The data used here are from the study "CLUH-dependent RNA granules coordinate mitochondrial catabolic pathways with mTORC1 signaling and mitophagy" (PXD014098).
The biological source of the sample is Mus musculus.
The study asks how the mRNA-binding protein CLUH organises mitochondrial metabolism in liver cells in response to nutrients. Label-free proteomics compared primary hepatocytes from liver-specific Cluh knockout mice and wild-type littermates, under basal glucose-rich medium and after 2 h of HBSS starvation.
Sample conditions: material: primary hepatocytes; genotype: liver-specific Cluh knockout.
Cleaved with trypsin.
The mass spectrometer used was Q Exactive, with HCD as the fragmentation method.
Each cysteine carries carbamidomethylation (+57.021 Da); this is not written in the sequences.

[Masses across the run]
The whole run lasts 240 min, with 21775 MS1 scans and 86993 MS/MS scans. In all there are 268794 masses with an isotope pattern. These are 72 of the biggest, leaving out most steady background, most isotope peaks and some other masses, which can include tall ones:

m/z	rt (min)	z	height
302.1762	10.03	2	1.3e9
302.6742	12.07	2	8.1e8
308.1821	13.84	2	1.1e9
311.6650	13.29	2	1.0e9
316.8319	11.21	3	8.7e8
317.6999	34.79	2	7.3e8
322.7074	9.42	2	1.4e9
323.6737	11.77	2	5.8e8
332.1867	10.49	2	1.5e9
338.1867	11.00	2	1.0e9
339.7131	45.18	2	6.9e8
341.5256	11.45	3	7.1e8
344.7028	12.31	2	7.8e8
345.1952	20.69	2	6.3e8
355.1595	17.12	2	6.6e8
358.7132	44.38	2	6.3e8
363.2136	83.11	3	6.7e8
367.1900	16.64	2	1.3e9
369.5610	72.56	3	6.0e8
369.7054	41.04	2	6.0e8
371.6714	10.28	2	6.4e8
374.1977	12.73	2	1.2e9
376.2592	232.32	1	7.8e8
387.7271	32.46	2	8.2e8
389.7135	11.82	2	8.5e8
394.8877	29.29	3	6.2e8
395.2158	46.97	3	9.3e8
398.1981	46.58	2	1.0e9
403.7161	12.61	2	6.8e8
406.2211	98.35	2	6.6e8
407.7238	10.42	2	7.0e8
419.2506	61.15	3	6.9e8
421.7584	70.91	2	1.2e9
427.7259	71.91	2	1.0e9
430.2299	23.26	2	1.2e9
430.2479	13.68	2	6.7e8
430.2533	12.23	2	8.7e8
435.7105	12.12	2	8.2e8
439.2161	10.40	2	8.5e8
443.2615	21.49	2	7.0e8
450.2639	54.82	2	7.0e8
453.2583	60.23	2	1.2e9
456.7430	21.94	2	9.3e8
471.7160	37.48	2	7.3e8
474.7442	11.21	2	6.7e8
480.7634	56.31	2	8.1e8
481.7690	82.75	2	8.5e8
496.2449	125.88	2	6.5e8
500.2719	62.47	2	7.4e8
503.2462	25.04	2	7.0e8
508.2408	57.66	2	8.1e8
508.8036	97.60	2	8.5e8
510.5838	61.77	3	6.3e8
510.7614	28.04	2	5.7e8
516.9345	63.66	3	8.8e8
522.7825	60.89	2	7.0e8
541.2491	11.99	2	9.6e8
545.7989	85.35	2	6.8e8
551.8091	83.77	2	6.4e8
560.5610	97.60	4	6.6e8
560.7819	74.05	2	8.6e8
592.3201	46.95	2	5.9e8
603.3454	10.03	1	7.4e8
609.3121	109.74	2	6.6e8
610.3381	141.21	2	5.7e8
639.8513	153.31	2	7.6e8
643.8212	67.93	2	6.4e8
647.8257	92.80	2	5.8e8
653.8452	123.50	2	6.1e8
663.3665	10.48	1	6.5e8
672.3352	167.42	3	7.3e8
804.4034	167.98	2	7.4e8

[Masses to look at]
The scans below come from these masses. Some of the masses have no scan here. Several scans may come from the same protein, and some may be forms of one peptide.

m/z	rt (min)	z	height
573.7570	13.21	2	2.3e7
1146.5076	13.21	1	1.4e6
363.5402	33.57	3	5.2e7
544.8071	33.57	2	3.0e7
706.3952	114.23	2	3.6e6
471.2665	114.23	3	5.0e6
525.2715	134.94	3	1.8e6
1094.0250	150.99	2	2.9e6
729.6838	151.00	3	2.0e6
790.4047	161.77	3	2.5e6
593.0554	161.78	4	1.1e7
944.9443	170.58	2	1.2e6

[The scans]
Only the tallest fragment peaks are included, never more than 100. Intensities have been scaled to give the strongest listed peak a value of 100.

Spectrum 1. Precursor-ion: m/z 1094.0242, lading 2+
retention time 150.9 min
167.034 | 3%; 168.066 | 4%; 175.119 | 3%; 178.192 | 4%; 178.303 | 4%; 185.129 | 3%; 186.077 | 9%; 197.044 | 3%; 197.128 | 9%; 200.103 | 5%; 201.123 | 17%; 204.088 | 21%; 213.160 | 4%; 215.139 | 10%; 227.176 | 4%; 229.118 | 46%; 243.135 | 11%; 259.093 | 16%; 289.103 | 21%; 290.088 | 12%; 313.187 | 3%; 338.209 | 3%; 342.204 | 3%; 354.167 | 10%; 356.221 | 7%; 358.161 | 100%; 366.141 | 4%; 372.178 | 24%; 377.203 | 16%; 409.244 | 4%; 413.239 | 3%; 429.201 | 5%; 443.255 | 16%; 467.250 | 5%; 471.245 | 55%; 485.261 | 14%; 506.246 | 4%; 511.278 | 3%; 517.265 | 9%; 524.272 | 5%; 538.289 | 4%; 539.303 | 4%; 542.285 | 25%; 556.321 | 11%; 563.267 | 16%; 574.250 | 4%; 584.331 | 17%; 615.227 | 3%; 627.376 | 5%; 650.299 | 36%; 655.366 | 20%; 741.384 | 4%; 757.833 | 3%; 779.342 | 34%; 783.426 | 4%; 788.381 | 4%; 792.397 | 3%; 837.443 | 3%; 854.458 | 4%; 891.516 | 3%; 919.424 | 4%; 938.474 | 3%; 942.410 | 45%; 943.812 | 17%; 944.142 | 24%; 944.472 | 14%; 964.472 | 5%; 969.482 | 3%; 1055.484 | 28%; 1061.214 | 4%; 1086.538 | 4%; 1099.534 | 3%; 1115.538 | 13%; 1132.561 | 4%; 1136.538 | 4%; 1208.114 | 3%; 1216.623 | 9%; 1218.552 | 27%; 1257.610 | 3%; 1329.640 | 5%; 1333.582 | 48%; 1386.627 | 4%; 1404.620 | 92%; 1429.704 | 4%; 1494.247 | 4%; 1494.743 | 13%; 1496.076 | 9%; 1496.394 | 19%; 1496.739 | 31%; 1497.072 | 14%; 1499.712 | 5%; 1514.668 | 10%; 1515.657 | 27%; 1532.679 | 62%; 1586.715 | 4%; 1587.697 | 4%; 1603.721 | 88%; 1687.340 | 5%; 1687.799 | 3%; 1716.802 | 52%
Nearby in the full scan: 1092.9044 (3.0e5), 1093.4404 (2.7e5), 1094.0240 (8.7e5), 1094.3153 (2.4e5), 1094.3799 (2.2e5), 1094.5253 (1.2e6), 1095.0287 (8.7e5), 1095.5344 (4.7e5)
Candidate: VEEILAQADYLYESGETEK (prob. 0.99)
Matched peaks: 185.129 is internal LA, 200.103 is internal AQ, 201.123 is a_2, 215.139 is internal EI-CO, 227.176 is internal IL, 229.118 is b_2, 243.135 is internal EI, 259.093 is internal EE, 313.187 is internal LAQ, 338.209 is internal EIL-H2O, 354.167 is internal EEI-H2O, 356.221 is internal EIL, 358.161 is b_3, 372.178 is internal EEI, 377.203 is y_3, 471.245 is b_4, 485.261 is internal EEIL, 506.246 is y_4, 563.267 is y_5, 584.331 is b_5, 627.376 is a_6, 650.299 is y_6, 655.366 is b_6, 757.833 is y_13-H2O^2+, 779.342 is y_7, 783.426 is b_7, 837.443 is b_8-NH3, 854.458 is b_8, 942.410 is y_8, 969.482 is b_9, 1055.484 is y_9, 1115.538 is b_10-NH3, 1132.561 is b_10, 1218.552 is y_10, 1333.582 is y_11, 1404.620 is y_12, 1514.668 is y_13-H2O, 1515.657 is y_13-NH3, 1532.679 is y_13, 1603.721 is y_14, 1716.802 is y_15

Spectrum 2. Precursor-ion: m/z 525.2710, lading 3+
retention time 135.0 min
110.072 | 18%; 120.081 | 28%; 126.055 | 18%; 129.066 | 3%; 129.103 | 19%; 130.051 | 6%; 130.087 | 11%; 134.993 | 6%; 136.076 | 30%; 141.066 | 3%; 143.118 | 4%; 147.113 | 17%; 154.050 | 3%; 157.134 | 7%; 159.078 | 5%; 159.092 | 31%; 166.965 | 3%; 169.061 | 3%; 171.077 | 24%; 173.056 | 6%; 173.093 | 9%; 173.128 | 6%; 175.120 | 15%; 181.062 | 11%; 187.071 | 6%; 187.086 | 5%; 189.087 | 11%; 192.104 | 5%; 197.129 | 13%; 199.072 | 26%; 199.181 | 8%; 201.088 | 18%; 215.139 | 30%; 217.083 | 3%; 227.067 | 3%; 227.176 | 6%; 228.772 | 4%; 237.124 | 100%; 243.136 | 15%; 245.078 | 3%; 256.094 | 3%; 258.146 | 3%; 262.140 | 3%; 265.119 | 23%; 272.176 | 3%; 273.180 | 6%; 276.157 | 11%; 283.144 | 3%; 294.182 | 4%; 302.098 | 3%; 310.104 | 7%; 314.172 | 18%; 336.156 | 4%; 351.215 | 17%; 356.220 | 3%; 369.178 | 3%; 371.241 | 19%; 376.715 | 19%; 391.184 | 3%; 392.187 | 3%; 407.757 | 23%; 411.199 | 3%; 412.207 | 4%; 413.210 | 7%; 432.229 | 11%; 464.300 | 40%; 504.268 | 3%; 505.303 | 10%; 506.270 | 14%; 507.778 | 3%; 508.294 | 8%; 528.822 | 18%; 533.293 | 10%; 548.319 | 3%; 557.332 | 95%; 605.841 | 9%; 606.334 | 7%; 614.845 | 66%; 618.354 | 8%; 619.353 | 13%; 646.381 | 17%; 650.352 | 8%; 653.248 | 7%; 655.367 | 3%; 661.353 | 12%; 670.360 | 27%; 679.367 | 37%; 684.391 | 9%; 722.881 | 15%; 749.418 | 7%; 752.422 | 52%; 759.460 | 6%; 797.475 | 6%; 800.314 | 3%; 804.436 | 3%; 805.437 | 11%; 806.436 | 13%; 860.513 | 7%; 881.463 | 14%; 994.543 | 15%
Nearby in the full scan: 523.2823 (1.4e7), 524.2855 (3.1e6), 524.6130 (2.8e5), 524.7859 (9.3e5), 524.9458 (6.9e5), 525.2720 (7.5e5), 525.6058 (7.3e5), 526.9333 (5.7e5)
Candidate: ESEDGELLWRLAR (prob. 0.99)
Matched peaks: 159.092 is imm(W), 175.120 is y_1, 189.087 is a_2, 199.072 is b_2-H2O, 217.083 is b_2, 302.098 is internal EDG, 351.215 is y_5^2+, 356.220 is internal ELL, 407.757 is y_6^2+, 464.300 is y_7^2+, 528.822 is y_8^2+, 557.332 is y_9^2+, 605.841 is y_10-H2O^2+, 606.334 is y_10-NH3^2+, 614.845 is y_10^2+, 670.360 is y_11-H2O^2+, 679.367 is y_11^2+, 684.391 is y_5-NH3, 722.881 is y_12^2+, 797.475 is y_6-NH3
Likely co-fragmented peptide: TYAEILEPFHPVR/3 at m/z 524.61, with 265.119 is b_2, 336.156 is b_3, 371.241 is y_3, 655.367 is y_5, 752.422 is y_6, 881.463 is y_7, 994.543 is y_8

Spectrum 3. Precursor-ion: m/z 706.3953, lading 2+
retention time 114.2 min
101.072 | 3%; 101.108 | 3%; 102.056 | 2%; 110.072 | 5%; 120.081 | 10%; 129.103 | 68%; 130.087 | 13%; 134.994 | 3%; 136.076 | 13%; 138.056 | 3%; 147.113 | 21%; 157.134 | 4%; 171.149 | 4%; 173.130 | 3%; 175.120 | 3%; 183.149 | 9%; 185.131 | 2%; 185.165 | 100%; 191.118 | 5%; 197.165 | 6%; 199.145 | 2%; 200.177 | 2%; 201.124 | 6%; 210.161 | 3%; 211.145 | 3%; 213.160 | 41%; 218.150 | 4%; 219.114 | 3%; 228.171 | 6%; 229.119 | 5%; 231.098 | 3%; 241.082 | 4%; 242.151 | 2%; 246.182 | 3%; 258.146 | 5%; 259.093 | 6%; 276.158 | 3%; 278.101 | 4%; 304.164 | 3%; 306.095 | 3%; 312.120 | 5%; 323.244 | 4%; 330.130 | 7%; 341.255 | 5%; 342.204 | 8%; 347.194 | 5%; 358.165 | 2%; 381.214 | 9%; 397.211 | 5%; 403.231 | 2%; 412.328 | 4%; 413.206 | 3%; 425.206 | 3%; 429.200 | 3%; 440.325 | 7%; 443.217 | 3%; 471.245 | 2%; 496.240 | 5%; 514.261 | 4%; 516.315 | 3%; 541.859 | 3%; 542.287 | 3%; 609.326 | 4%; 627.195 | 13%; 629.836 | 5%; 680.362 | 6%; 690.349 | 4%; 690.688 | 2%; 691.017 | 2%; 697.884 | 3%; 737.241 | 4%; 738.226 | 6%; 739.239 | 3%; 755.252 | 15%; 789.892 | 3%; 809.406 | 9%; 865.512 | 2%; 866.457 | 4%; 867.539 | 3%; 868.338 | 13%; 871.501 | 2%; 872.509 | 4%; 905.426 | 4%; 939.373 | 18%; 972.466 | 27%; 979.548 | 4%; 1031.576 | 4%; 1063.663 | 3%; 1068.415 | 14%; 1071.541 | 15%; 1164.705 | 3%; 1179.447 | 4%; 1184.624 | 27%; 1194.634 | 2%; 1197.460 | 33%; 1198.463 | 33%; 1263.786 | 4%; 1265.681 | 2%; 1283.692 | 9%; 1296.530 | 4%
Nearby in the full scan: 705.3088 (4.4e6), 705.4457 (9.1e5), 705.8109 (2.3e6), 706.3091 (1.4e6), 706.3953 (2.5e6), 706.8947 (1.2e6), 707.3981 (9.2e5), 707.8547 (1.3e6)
Candidate: KVLVYEALDYAK (prob. 0.99)
Matched peaks: 101.108 is a_1, 102.056 is imm(E), 129.103 is y_1-H2O, 130.087 is y_1-NH3, 136.076 is imm(Y), 147.113 is y_1, 200.177 is a_2, 201.124 is y_2-NH3, 210.161 is b_2-H2O, 211.145 is b_2-NH3, 218.150 is y_2, 228.171 is b_2, 323.244 is b_3-H2O, 341.255 is b_3, 381.214 is y_3, 412.328 is a_4, 429.200 is internal EALD, 440.325 is b_4, 496.240 is y_4, 609.326 is y_5, 680.362 is y_6, 697.884 is precursor-NH3^2+, 809.406 is y_7, 972.466 is y_8, 1031.576 is b_9, 1071.541 is y_9, 1184.624 is y_10, 1194.634 is b_10, 1265.681 is b_11, 1283.692 is y_11

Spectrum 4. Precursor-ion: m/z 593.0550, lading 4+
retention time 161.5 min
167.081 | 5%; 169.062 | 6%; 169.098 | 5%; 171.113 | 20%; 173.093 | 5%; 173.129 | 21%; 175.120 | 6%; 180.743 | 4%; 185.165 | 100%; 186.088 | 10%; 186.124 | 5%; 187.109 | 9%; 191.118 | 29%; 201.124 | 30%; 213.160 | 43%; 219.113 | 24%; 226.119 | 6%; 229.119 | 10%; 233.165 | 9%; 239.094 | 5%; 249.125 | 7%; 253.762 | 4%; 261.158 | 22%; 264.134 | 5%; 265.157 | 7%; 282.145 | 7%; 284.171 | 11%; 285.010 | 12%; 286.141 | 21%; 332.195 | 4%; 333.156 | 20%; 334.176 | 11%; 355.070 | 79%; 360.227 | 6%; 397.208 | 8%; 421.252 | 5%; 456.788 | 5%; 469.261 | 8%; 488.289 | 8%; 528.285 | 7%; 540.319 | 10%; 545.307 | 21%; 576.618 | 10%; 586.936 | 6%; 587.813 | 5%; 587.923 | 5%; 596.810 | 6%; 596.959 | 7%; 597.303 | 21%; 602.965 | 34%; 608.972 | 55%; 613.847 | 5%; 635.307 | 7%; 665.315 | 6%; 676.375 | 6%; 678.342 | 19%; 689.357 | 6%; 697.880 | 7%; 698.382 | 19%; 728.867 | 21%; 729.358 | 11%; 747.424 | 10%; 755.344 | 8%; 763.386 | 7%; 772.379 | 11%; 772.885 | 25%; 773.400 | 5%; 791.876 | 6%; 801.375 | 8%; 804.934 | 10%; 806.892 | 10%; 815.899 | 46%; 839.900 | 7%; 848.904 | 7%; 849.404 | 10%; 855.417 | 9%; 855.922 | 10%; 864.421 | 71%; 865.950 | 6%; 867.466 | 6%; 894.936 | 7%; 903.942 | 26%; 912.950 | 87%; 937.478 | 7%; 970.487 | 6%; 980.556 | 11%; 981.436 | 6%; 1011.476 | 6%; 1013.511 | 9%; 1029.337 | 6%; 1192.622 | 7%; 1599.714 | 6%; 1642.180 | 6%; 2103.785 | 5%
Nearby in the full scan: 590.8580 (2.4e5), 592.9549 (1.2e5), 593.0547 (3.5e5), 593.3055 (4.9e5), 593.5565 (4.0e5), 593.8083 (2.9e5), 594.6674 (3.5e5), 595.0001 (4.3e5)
Candidate: VLFANPPSSTYEEALRYFHK (prob. 0.99)
Matched peaks: 185.165 is a_2, 186.088 is internal AN, 191.118 is internal FA-CO, 213.160 is b_2, 219.113 is internal FA, 233.165 is internal LF-CO, 261.158 is internal LF, 264.134 is internal PPS-H2O, 282.145 is internal PPS, 284.171 is y_2, 332.195 is internal LFA, 333.156 is internal FAN, 360.227 is b_3, 528.285 is b_5-NH3, 545.307 is b_5, 576.618 is y_14^3+, 587.813 is y_9-H2O^2+, 596.810 is y_9^2+, 608.972 is y_15^3+, 678.342 is y_10^2+, 728.867 is y_11^2+, 763.386 is y_12-H2O^2+, 772.379 is y_12^2+, 806.892 is y_13-H2O^2+, 815.899 is y_13^2+, 855.417 is y_14-H2O^2+, 855.922 is y_14-NH3^2+, 864.421 is y_14^2+, 903.942 is y_15-H2O^2+, 912.950 is y_15^2+, 1192.622 is y_9

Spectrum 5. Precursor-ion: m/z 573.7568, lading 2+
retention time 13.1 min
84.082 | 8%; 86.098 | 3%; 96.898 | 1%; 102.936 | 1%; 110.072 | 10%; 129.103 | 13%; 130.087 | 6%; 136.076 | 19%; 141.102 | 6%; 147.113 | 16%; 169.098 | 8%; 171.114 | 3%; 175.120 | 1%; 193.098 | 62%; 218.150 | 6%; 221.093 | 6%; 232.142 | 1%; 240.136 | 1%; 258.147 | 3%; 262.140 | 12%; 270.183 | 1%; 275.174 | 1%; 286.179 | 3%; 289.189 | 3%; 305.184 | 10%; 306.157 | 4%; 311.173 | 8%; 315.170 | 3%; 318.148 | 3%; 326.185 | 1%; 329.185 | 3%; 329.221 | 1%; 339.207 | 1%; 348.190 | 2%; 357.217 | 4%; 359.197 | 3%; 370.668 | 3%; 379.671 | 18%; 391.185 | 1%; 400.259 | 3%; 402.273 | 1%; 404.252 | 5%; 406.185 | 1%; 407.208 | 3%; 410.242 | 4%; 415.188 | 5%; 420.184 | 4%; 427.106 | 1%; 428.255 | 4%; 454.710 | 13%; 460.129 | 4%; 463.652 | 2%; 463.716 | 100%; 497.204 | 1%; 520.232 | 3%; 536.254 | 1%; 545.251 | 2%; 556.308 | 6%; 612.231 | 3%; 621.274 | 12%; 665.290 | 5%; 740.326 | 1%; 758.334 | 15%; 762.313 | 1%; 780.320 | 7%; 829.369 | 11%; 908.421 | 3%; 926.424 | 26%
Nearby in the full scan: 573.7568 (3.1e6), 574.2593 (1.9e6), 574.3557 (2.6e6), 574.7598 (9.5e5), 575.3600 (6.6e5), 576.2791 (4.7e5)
Candidate: GYPAHTEEDK (prob. 0.99)
Matched peaks: 84.082 is imm(K-NH3), 110.072 is imm(H), 129.103 is y_1-H2O, 130.087 is y_1-NH3, 136.076 is imm(Y), 141.102 is internal PA-CO, 147.113 is y_1, 169.098 is internal PA, 193.098 is a_2, 221.093 is b_2, 262.140 is y_2, 306.157 is internal PAH, 318.148 is b_3, 370.668 is y_6-H2O^2+, 379.671 is y_6^2+, 391.185 is y_3, 406.185 is y_7-H2O^2+, 407.208 is internal PAHT, 415.188 is y_7^2+, 454.710 is y_8-H2O^2+, 463.716 is y_8^2+, 497.204 is internal HTEE, 545.251 is y_9^2+, 621.274 is y_5, 665.290 is internal PAHTEE, 740.326 is y_6-H2O, 758.334 is y_6, 829.369 is y_7, 908.421 is y_8-H2O, 926.424 is y_8

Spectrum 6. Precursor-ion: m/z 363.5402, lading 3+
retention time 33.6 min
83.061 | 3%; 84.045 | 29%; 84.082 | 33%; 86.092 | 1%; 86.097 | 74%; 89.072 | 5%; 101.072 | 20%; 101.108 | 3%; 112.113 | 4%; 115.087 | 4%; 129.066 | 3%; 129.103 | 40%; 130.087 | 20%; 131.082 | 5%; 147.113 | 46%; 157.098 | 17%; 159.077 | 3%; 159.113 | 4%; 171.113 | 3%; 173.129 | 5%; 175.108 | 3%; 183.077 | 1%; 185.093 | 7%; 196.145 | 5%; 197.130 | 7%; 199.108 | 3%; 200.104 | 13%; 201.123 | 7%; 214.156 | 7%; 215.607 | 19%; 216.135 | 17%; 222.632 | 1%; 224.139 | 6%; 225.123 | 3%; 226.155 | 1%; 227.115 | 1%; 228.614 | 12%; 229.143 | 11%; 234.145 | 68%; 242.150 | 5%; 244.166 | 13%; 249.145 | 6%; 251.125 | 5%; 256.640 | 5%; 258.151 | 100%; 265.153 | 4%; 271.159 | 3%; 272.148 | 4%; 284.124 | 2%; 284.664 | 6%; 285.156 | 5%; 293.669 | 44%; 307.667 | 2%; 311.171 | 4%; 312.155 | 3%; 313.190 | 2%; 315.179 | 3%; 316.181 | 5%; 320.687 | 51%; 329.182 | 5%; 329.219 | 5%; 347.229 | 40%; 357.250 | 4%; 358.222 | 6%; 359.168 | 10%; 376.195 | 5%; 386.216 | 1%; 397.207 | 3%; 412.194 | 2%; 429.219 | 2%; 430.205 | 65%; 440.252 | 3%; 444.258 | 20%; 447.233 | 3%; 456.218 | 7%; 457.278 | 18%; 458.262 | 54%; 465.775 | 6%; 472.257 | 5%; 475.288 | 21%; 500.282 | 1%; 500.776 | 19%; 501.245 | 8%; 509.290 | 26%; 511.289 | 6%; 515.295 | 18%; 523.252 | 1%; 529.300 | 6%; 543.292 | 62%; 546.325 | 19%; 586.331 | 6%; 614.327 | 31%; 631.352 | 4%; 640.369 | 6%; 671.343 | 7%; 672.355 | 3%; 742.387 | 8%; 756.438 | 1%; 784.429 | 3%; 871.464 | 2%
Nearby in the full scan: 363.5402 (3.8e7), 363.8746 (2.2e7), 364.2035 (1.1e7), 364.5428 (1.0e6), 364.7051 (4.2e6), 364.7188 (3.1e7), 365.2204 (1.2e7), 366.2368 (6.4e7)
Candidate: ASRDIAQLSK (prob. 0.99)
Matched peaks: 84.045 is imm(Q-NH3), 84.082 is imm(K-NH3), 86.097 is imm(L/I), 101.072 is imm(Q), 101.108 is imm(K), 129.103 is y_1-H2O, 130.087 is y_1-NH3, 131.082 is a_2, 147.113 is y_1, 159.077 is b_2, 173.129 is internal LS-CO, 200.104 is internal AQ, 201.123 is internal LS, 214.156 is internal QL-CO, 215.607 is b_4^2+, 216.135 is y_2-H2O, 229.143 is y_4-H2O^2+, 234.145 is y_2, 242.150 is internal QL, 265.153 is y_5-NH3^2+, 272.148 is b_5^2+, 307.667 is b_6^2+, 311.171 is internal QLS-H2O, 313.190 is internal IAQ, 315.179 is b_3, 329.182 is internal QLS, 329.219 is y_3-H2O, 347.229 is y_3, 359.168 is internal SRD, 412.194 is b_4-H2O, 430.205 is b_4, 457.278 is y_4-H2O, 458.262 is y_4-NH3, 465.775 is y_8^2+, 475.288 is y_4, 500.282 is y_9-H2O^2+, 500.776 is y_9-NH3^2+, 509.290 is y_9^2+, 515.295 is a_5, 529.300 is y_5-NH3, 543.292 is b_5, 546.325 is y_5, 586.331 is a_6, 614.327 is b_6, 742.387 is b_7

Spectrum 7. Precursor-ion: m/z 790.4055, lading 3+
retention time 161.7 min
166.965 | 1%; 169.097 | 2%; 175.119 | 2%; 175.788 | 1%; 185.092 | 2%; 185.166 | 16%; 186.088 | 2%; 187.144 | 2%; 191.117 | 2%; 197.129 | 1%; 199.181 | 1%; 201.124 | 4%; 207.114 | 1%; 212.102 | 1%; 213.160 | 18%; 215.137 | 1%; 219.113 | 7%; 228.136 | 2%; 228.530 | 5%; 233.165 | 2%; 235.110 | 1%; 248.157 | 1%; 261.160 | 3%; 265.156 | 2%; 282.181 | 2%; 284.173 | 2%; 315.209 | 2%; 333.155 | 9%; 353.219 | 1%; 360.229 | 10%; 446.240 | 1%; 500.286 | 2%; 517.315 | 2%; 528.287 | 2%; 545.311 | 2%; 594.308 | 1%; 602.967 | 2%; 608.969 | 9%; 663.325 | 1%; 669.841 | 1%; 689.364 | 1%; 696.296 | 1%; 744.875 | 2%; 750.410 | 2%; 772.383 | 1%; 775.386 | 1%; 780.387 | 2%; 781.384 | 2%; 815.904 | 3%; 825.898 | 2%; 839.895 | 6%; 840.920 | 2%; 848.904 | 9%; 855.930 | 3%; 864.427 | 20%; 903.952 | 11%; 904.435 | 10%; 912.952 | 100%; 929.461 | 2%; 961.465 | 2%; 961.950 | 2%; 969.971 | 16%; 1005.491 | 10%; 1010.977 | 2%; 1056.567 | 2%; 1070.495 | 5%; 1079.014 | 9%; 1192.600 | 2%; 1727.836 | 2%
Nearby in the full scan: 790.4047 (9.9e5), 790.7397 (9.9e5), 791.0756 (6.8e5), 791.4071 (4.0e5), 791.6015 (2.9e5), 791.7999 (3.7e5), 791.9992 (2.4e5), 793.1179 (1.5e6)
Same neutral mass as scan 4, in a different charge state and at about the same time. Recurring here: that scan's b_3, b_5, y_2, y_9, y_12^2+, y_13^2+, y_14^2+ and y_15^2+.
Candidate: VLFANPPSSTYEEALRYFHK (prob. 0.99)
Matched peaks: 185.092 is internal PS, 185.166 is a_2, 186.088 is internal AN, 191.117 is internal FA-CO, 212.102 is internal NP, 213.160 is b_2, 219.113 is internal FA, 233.165 is internal LF-CO, 261.160 is internal LF, 284.173 is y_2, 333.155 is internal FAN, 360.229 is b_3, 446.240 is internal LFAN, 517.315 is a_5, 528.287 is b_5-NH3, 545.311 is b_5, 594.308 is y_4, 750.410 is y_5, 772.383 is y_12^2+, 815.904 is y_13^2+, 864.427 is y_14^2+, 903.952 is y_15-H2O^2+, 904.435 is y_15-NH3^2+, 912.952 is y_15^2+, 961.465 is b_17-NH3^2+, 969.971 is b_17^2+, 1005.491 is y_17^2+, 1070.495 is y_18-NH3^2+, 1079.014 is y_18^2+, 1192.600 is y_9, 1727.836 is y_14

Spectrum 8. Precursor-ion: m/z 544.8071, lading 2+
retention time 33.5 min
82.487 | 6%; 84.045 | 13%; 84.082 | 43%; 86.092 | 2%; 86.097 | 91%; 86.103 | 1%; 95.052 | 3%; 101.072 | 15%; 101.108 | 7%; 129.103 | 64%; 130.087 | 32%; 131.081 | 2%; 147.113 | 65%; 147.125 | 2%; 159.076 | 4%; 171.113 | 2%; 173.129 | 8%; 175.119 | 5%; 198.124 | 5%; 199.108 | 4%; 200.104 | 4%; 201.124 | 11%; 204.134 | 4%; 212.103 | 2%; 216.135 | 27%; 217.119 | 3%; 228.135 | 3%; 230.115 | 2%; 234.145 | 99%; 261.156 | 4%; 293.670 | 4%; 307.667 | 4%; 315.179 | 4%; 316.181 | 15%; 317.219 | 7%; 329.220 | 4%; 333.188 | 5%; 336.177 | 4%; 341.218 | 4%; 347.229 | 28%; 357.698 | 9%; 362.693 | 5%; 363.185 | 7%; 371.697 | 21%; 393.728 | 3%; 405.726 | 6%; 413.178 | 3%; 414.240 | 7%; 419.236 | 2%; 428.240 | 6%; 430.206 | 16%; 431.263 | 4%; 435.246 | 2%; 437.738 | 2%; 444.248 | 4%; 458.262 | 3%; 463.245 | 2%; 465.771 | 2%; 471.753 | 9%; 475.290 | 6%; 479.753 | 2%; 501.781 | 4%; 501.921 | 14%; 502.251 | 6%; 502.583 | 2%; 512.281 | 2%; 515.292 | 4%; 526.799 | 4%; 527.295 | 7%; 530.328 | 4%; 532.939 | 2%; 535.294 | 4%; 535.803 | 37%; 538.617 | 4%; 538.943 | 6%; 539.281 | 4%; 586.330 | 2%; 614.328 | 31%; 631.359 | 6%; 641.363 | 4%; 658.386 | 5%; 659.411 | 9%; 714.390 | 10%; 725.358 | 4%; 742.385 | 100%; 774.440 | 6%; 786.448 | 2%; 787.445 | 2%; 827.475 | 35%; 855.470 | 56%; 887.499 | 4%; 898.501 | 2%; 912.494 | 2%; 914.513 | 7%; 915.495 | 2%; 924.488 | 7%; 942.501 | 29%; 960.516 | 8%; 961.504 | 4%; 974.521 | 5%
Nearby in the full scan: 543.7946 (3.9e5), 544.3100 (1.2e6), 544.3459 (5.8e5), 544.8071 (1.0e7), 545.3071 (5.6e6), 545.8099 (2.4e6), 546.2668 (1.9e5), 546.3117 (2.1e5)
The same neutral mass as scan 6, at another charge and at about the same time. The peaks in common include scan 6's b_6, b_6^2+, b_7, y_1, y_2, y_3, y_4 and y_8^2+.
Candidate: ASRDIAQLSK (prob. 0.99)
Matched peaks: 84.045 is imm(Q-NH3), 84.082 is imm(K-NH3), 86.097 is imm(L/I), 101.072 is imm(Q), 101.108 is imm(K), 129.103 is y_1-H2O, 130.087 is y_1-NH3, 131.081 is a_2, 147.113 is y_1, 159.076 is b_2, 173.129 is internal LS-CO, 200.104 is internal AQ, 201.124 is internal LS, 216.135 is y_2-H2O, 217.119 is y_2-NH3, 234.145 is y_2, 307.667 is b_6^2+, 315.179 is b_3, 329.220 is y_3-H2O, 347.229 is y_3, 362.693 is b_7-H2O^2+, 363.185 is b_7-NH3^2+, 371.697 is b_7^2+, 413.178 is b_4-NH3, 419.236 is b_8-H2O^2+, 428.240 is b_8^2+, 430.206 is b_4, 458.262 is y_4-NH3, 463.245 is b_9-NH3^2+, 465.771 is y_8^2+, 471.753 is b_9^2+, 475.290 is y_4, 535.803 is precursor-H2O^2+, 586.330 is a_6, 614.328 is b_6, 659.411 is y_6, 714.390 is a_7, 725.358 is b_7-NH3, 742.385 is b_7, 774.440 is y_7, 827.475 is a_8, 855.470 is b_8, 914.513 is a_9, 924.488 is b_9-H2O, 942.501 is b_9

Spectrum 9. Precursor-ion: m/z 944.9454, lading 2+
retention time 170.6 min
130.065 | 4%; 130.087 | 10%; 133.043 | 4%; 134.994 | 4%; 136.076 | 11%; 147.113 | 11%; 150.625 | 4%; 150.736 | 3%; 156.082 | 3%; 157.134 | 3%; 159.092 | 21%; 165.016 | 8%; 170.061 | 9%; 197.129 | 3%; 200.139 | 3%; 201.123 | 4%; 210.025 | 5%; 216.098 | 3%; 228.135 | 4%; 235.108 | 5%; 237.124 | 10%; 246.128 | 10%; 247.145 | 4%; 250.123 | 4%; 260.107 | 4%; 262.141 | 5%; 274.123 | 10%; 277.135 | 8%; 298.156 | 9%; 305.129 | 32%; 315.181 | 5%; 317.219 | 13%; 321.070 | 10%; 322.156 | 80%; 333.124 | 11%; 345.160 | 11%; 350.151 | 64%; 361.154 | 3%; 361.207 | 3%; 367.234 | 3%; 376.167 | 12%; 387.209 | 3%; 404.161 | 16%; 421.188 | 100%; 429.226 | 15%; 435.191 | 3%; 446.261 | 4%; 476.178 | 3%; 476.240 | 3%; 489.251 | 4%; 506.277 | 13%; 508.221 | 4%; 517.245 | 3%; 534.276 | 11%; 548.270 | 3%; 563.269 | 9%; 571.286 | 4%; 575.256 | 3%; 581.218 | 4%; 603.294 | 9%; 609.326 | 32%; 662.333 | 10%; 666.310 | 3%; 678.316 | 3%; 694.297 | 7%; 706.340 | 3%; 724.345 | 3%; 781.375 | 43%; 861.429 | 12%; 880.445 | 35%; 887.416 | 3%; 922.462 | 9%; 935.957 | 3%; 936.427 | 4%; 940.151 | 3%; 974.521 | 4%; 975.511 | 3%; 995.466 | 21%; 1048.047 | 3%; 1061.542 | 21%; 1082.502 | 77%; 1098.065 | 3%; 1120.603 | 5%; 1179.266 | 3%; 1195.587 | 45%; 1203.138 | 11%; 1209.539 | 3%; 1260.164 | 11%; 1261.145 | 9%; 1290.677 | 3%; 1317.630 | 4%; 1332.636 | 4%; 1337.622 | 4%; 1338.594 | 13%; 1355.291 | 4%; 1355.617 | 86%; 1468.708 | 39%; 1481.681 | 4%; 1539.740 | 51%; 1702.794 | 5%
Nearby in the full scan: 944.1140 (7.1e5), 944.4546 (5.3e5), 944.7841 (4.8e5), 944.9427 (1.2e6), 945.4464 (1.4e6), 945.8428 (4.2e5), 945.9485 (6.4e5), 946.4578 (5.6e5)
Candidate: WYAICISDVGDYEGIK (prob. 0.99)
Matched peaks: 130.087 is y_1-NH3, 133.043 is imm(C(cam)), 136.076 is imm(Y), 147.113 is y_1, 159.092 is imm(W), 201.123 is internal IS, 235.108 is internal YA, 246.128 is internal IC-CO, 274.123 is internal IC, 317.219 is y_3, 322.156 is a_2, 345.160 is internal AIC, 350.151 is b_2, 361.154 is internal CIS, 387.209 is internal ICI, 421.188 is b_3, 435.191 is internal VGDY, 446.261 is y_4, 506.277 is a_4, 508.221 is internal YAIC, 534.276 is b_4, 609.326 is y_5, 666.310 is a_5, 678.316 is y_12^2+, 694.297 is b_5, 706.340 is y_6-H2O, 781.375 is y_7, 880.445 is y_8, 936.427 is precursor-NH3^2+, 995.466 is y_9, 1082.502 is y_10, 1195.587 is y_11, 1338.594 is y_12-NH3, 1355.617 is y_12, 1468.708 is y_13, 1539.740 is y_14, 1702.794 is y_15

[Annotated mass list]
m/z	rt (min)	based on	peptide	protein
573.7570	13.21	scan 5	GYPAHTEEDK	Rmdn1
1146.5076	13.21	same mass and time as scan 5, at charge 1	GYPAHTEEDK	Rmdn1
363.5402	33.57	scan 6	ASRDIAQLSK	Rmdn1
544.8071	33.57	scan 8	ASRDIAQLSK	Rmdn1
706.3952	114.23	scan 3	KVLVYEALDYAK	Rmdn1
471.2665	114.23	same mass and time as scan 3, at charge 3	KVLVYEALDYAK	Rmdn1
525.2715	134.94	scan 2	ESEDGELLWRLAR	Rmdn1
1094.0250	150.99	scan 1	VEEILAQADYLYESGETEK	Rmdn1
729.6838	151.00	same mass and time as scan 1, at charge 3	VEEILAQADYLYESGETEK	Rmdn1
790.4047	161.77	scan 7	VLFANPPSSTYEEALRYFHK	Rmdn1
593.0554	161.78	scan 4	VLFANPPSSTYEEALRYFHK	Rmdn1
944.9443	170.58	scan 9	WYAICISDVGDYEGIK	Rmdn1

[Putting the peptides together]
- Scans 1, 2, 3, 4, 5, 6, 7, 8 and 9: 7 peptides of Regulator of microtubule dynamics protein 1 (Rmdn1, Q9DCV4). These scans cover residues 78-96, 106-128, 135-146, 161-176, 226-245 and 283-292 of its 305 residues.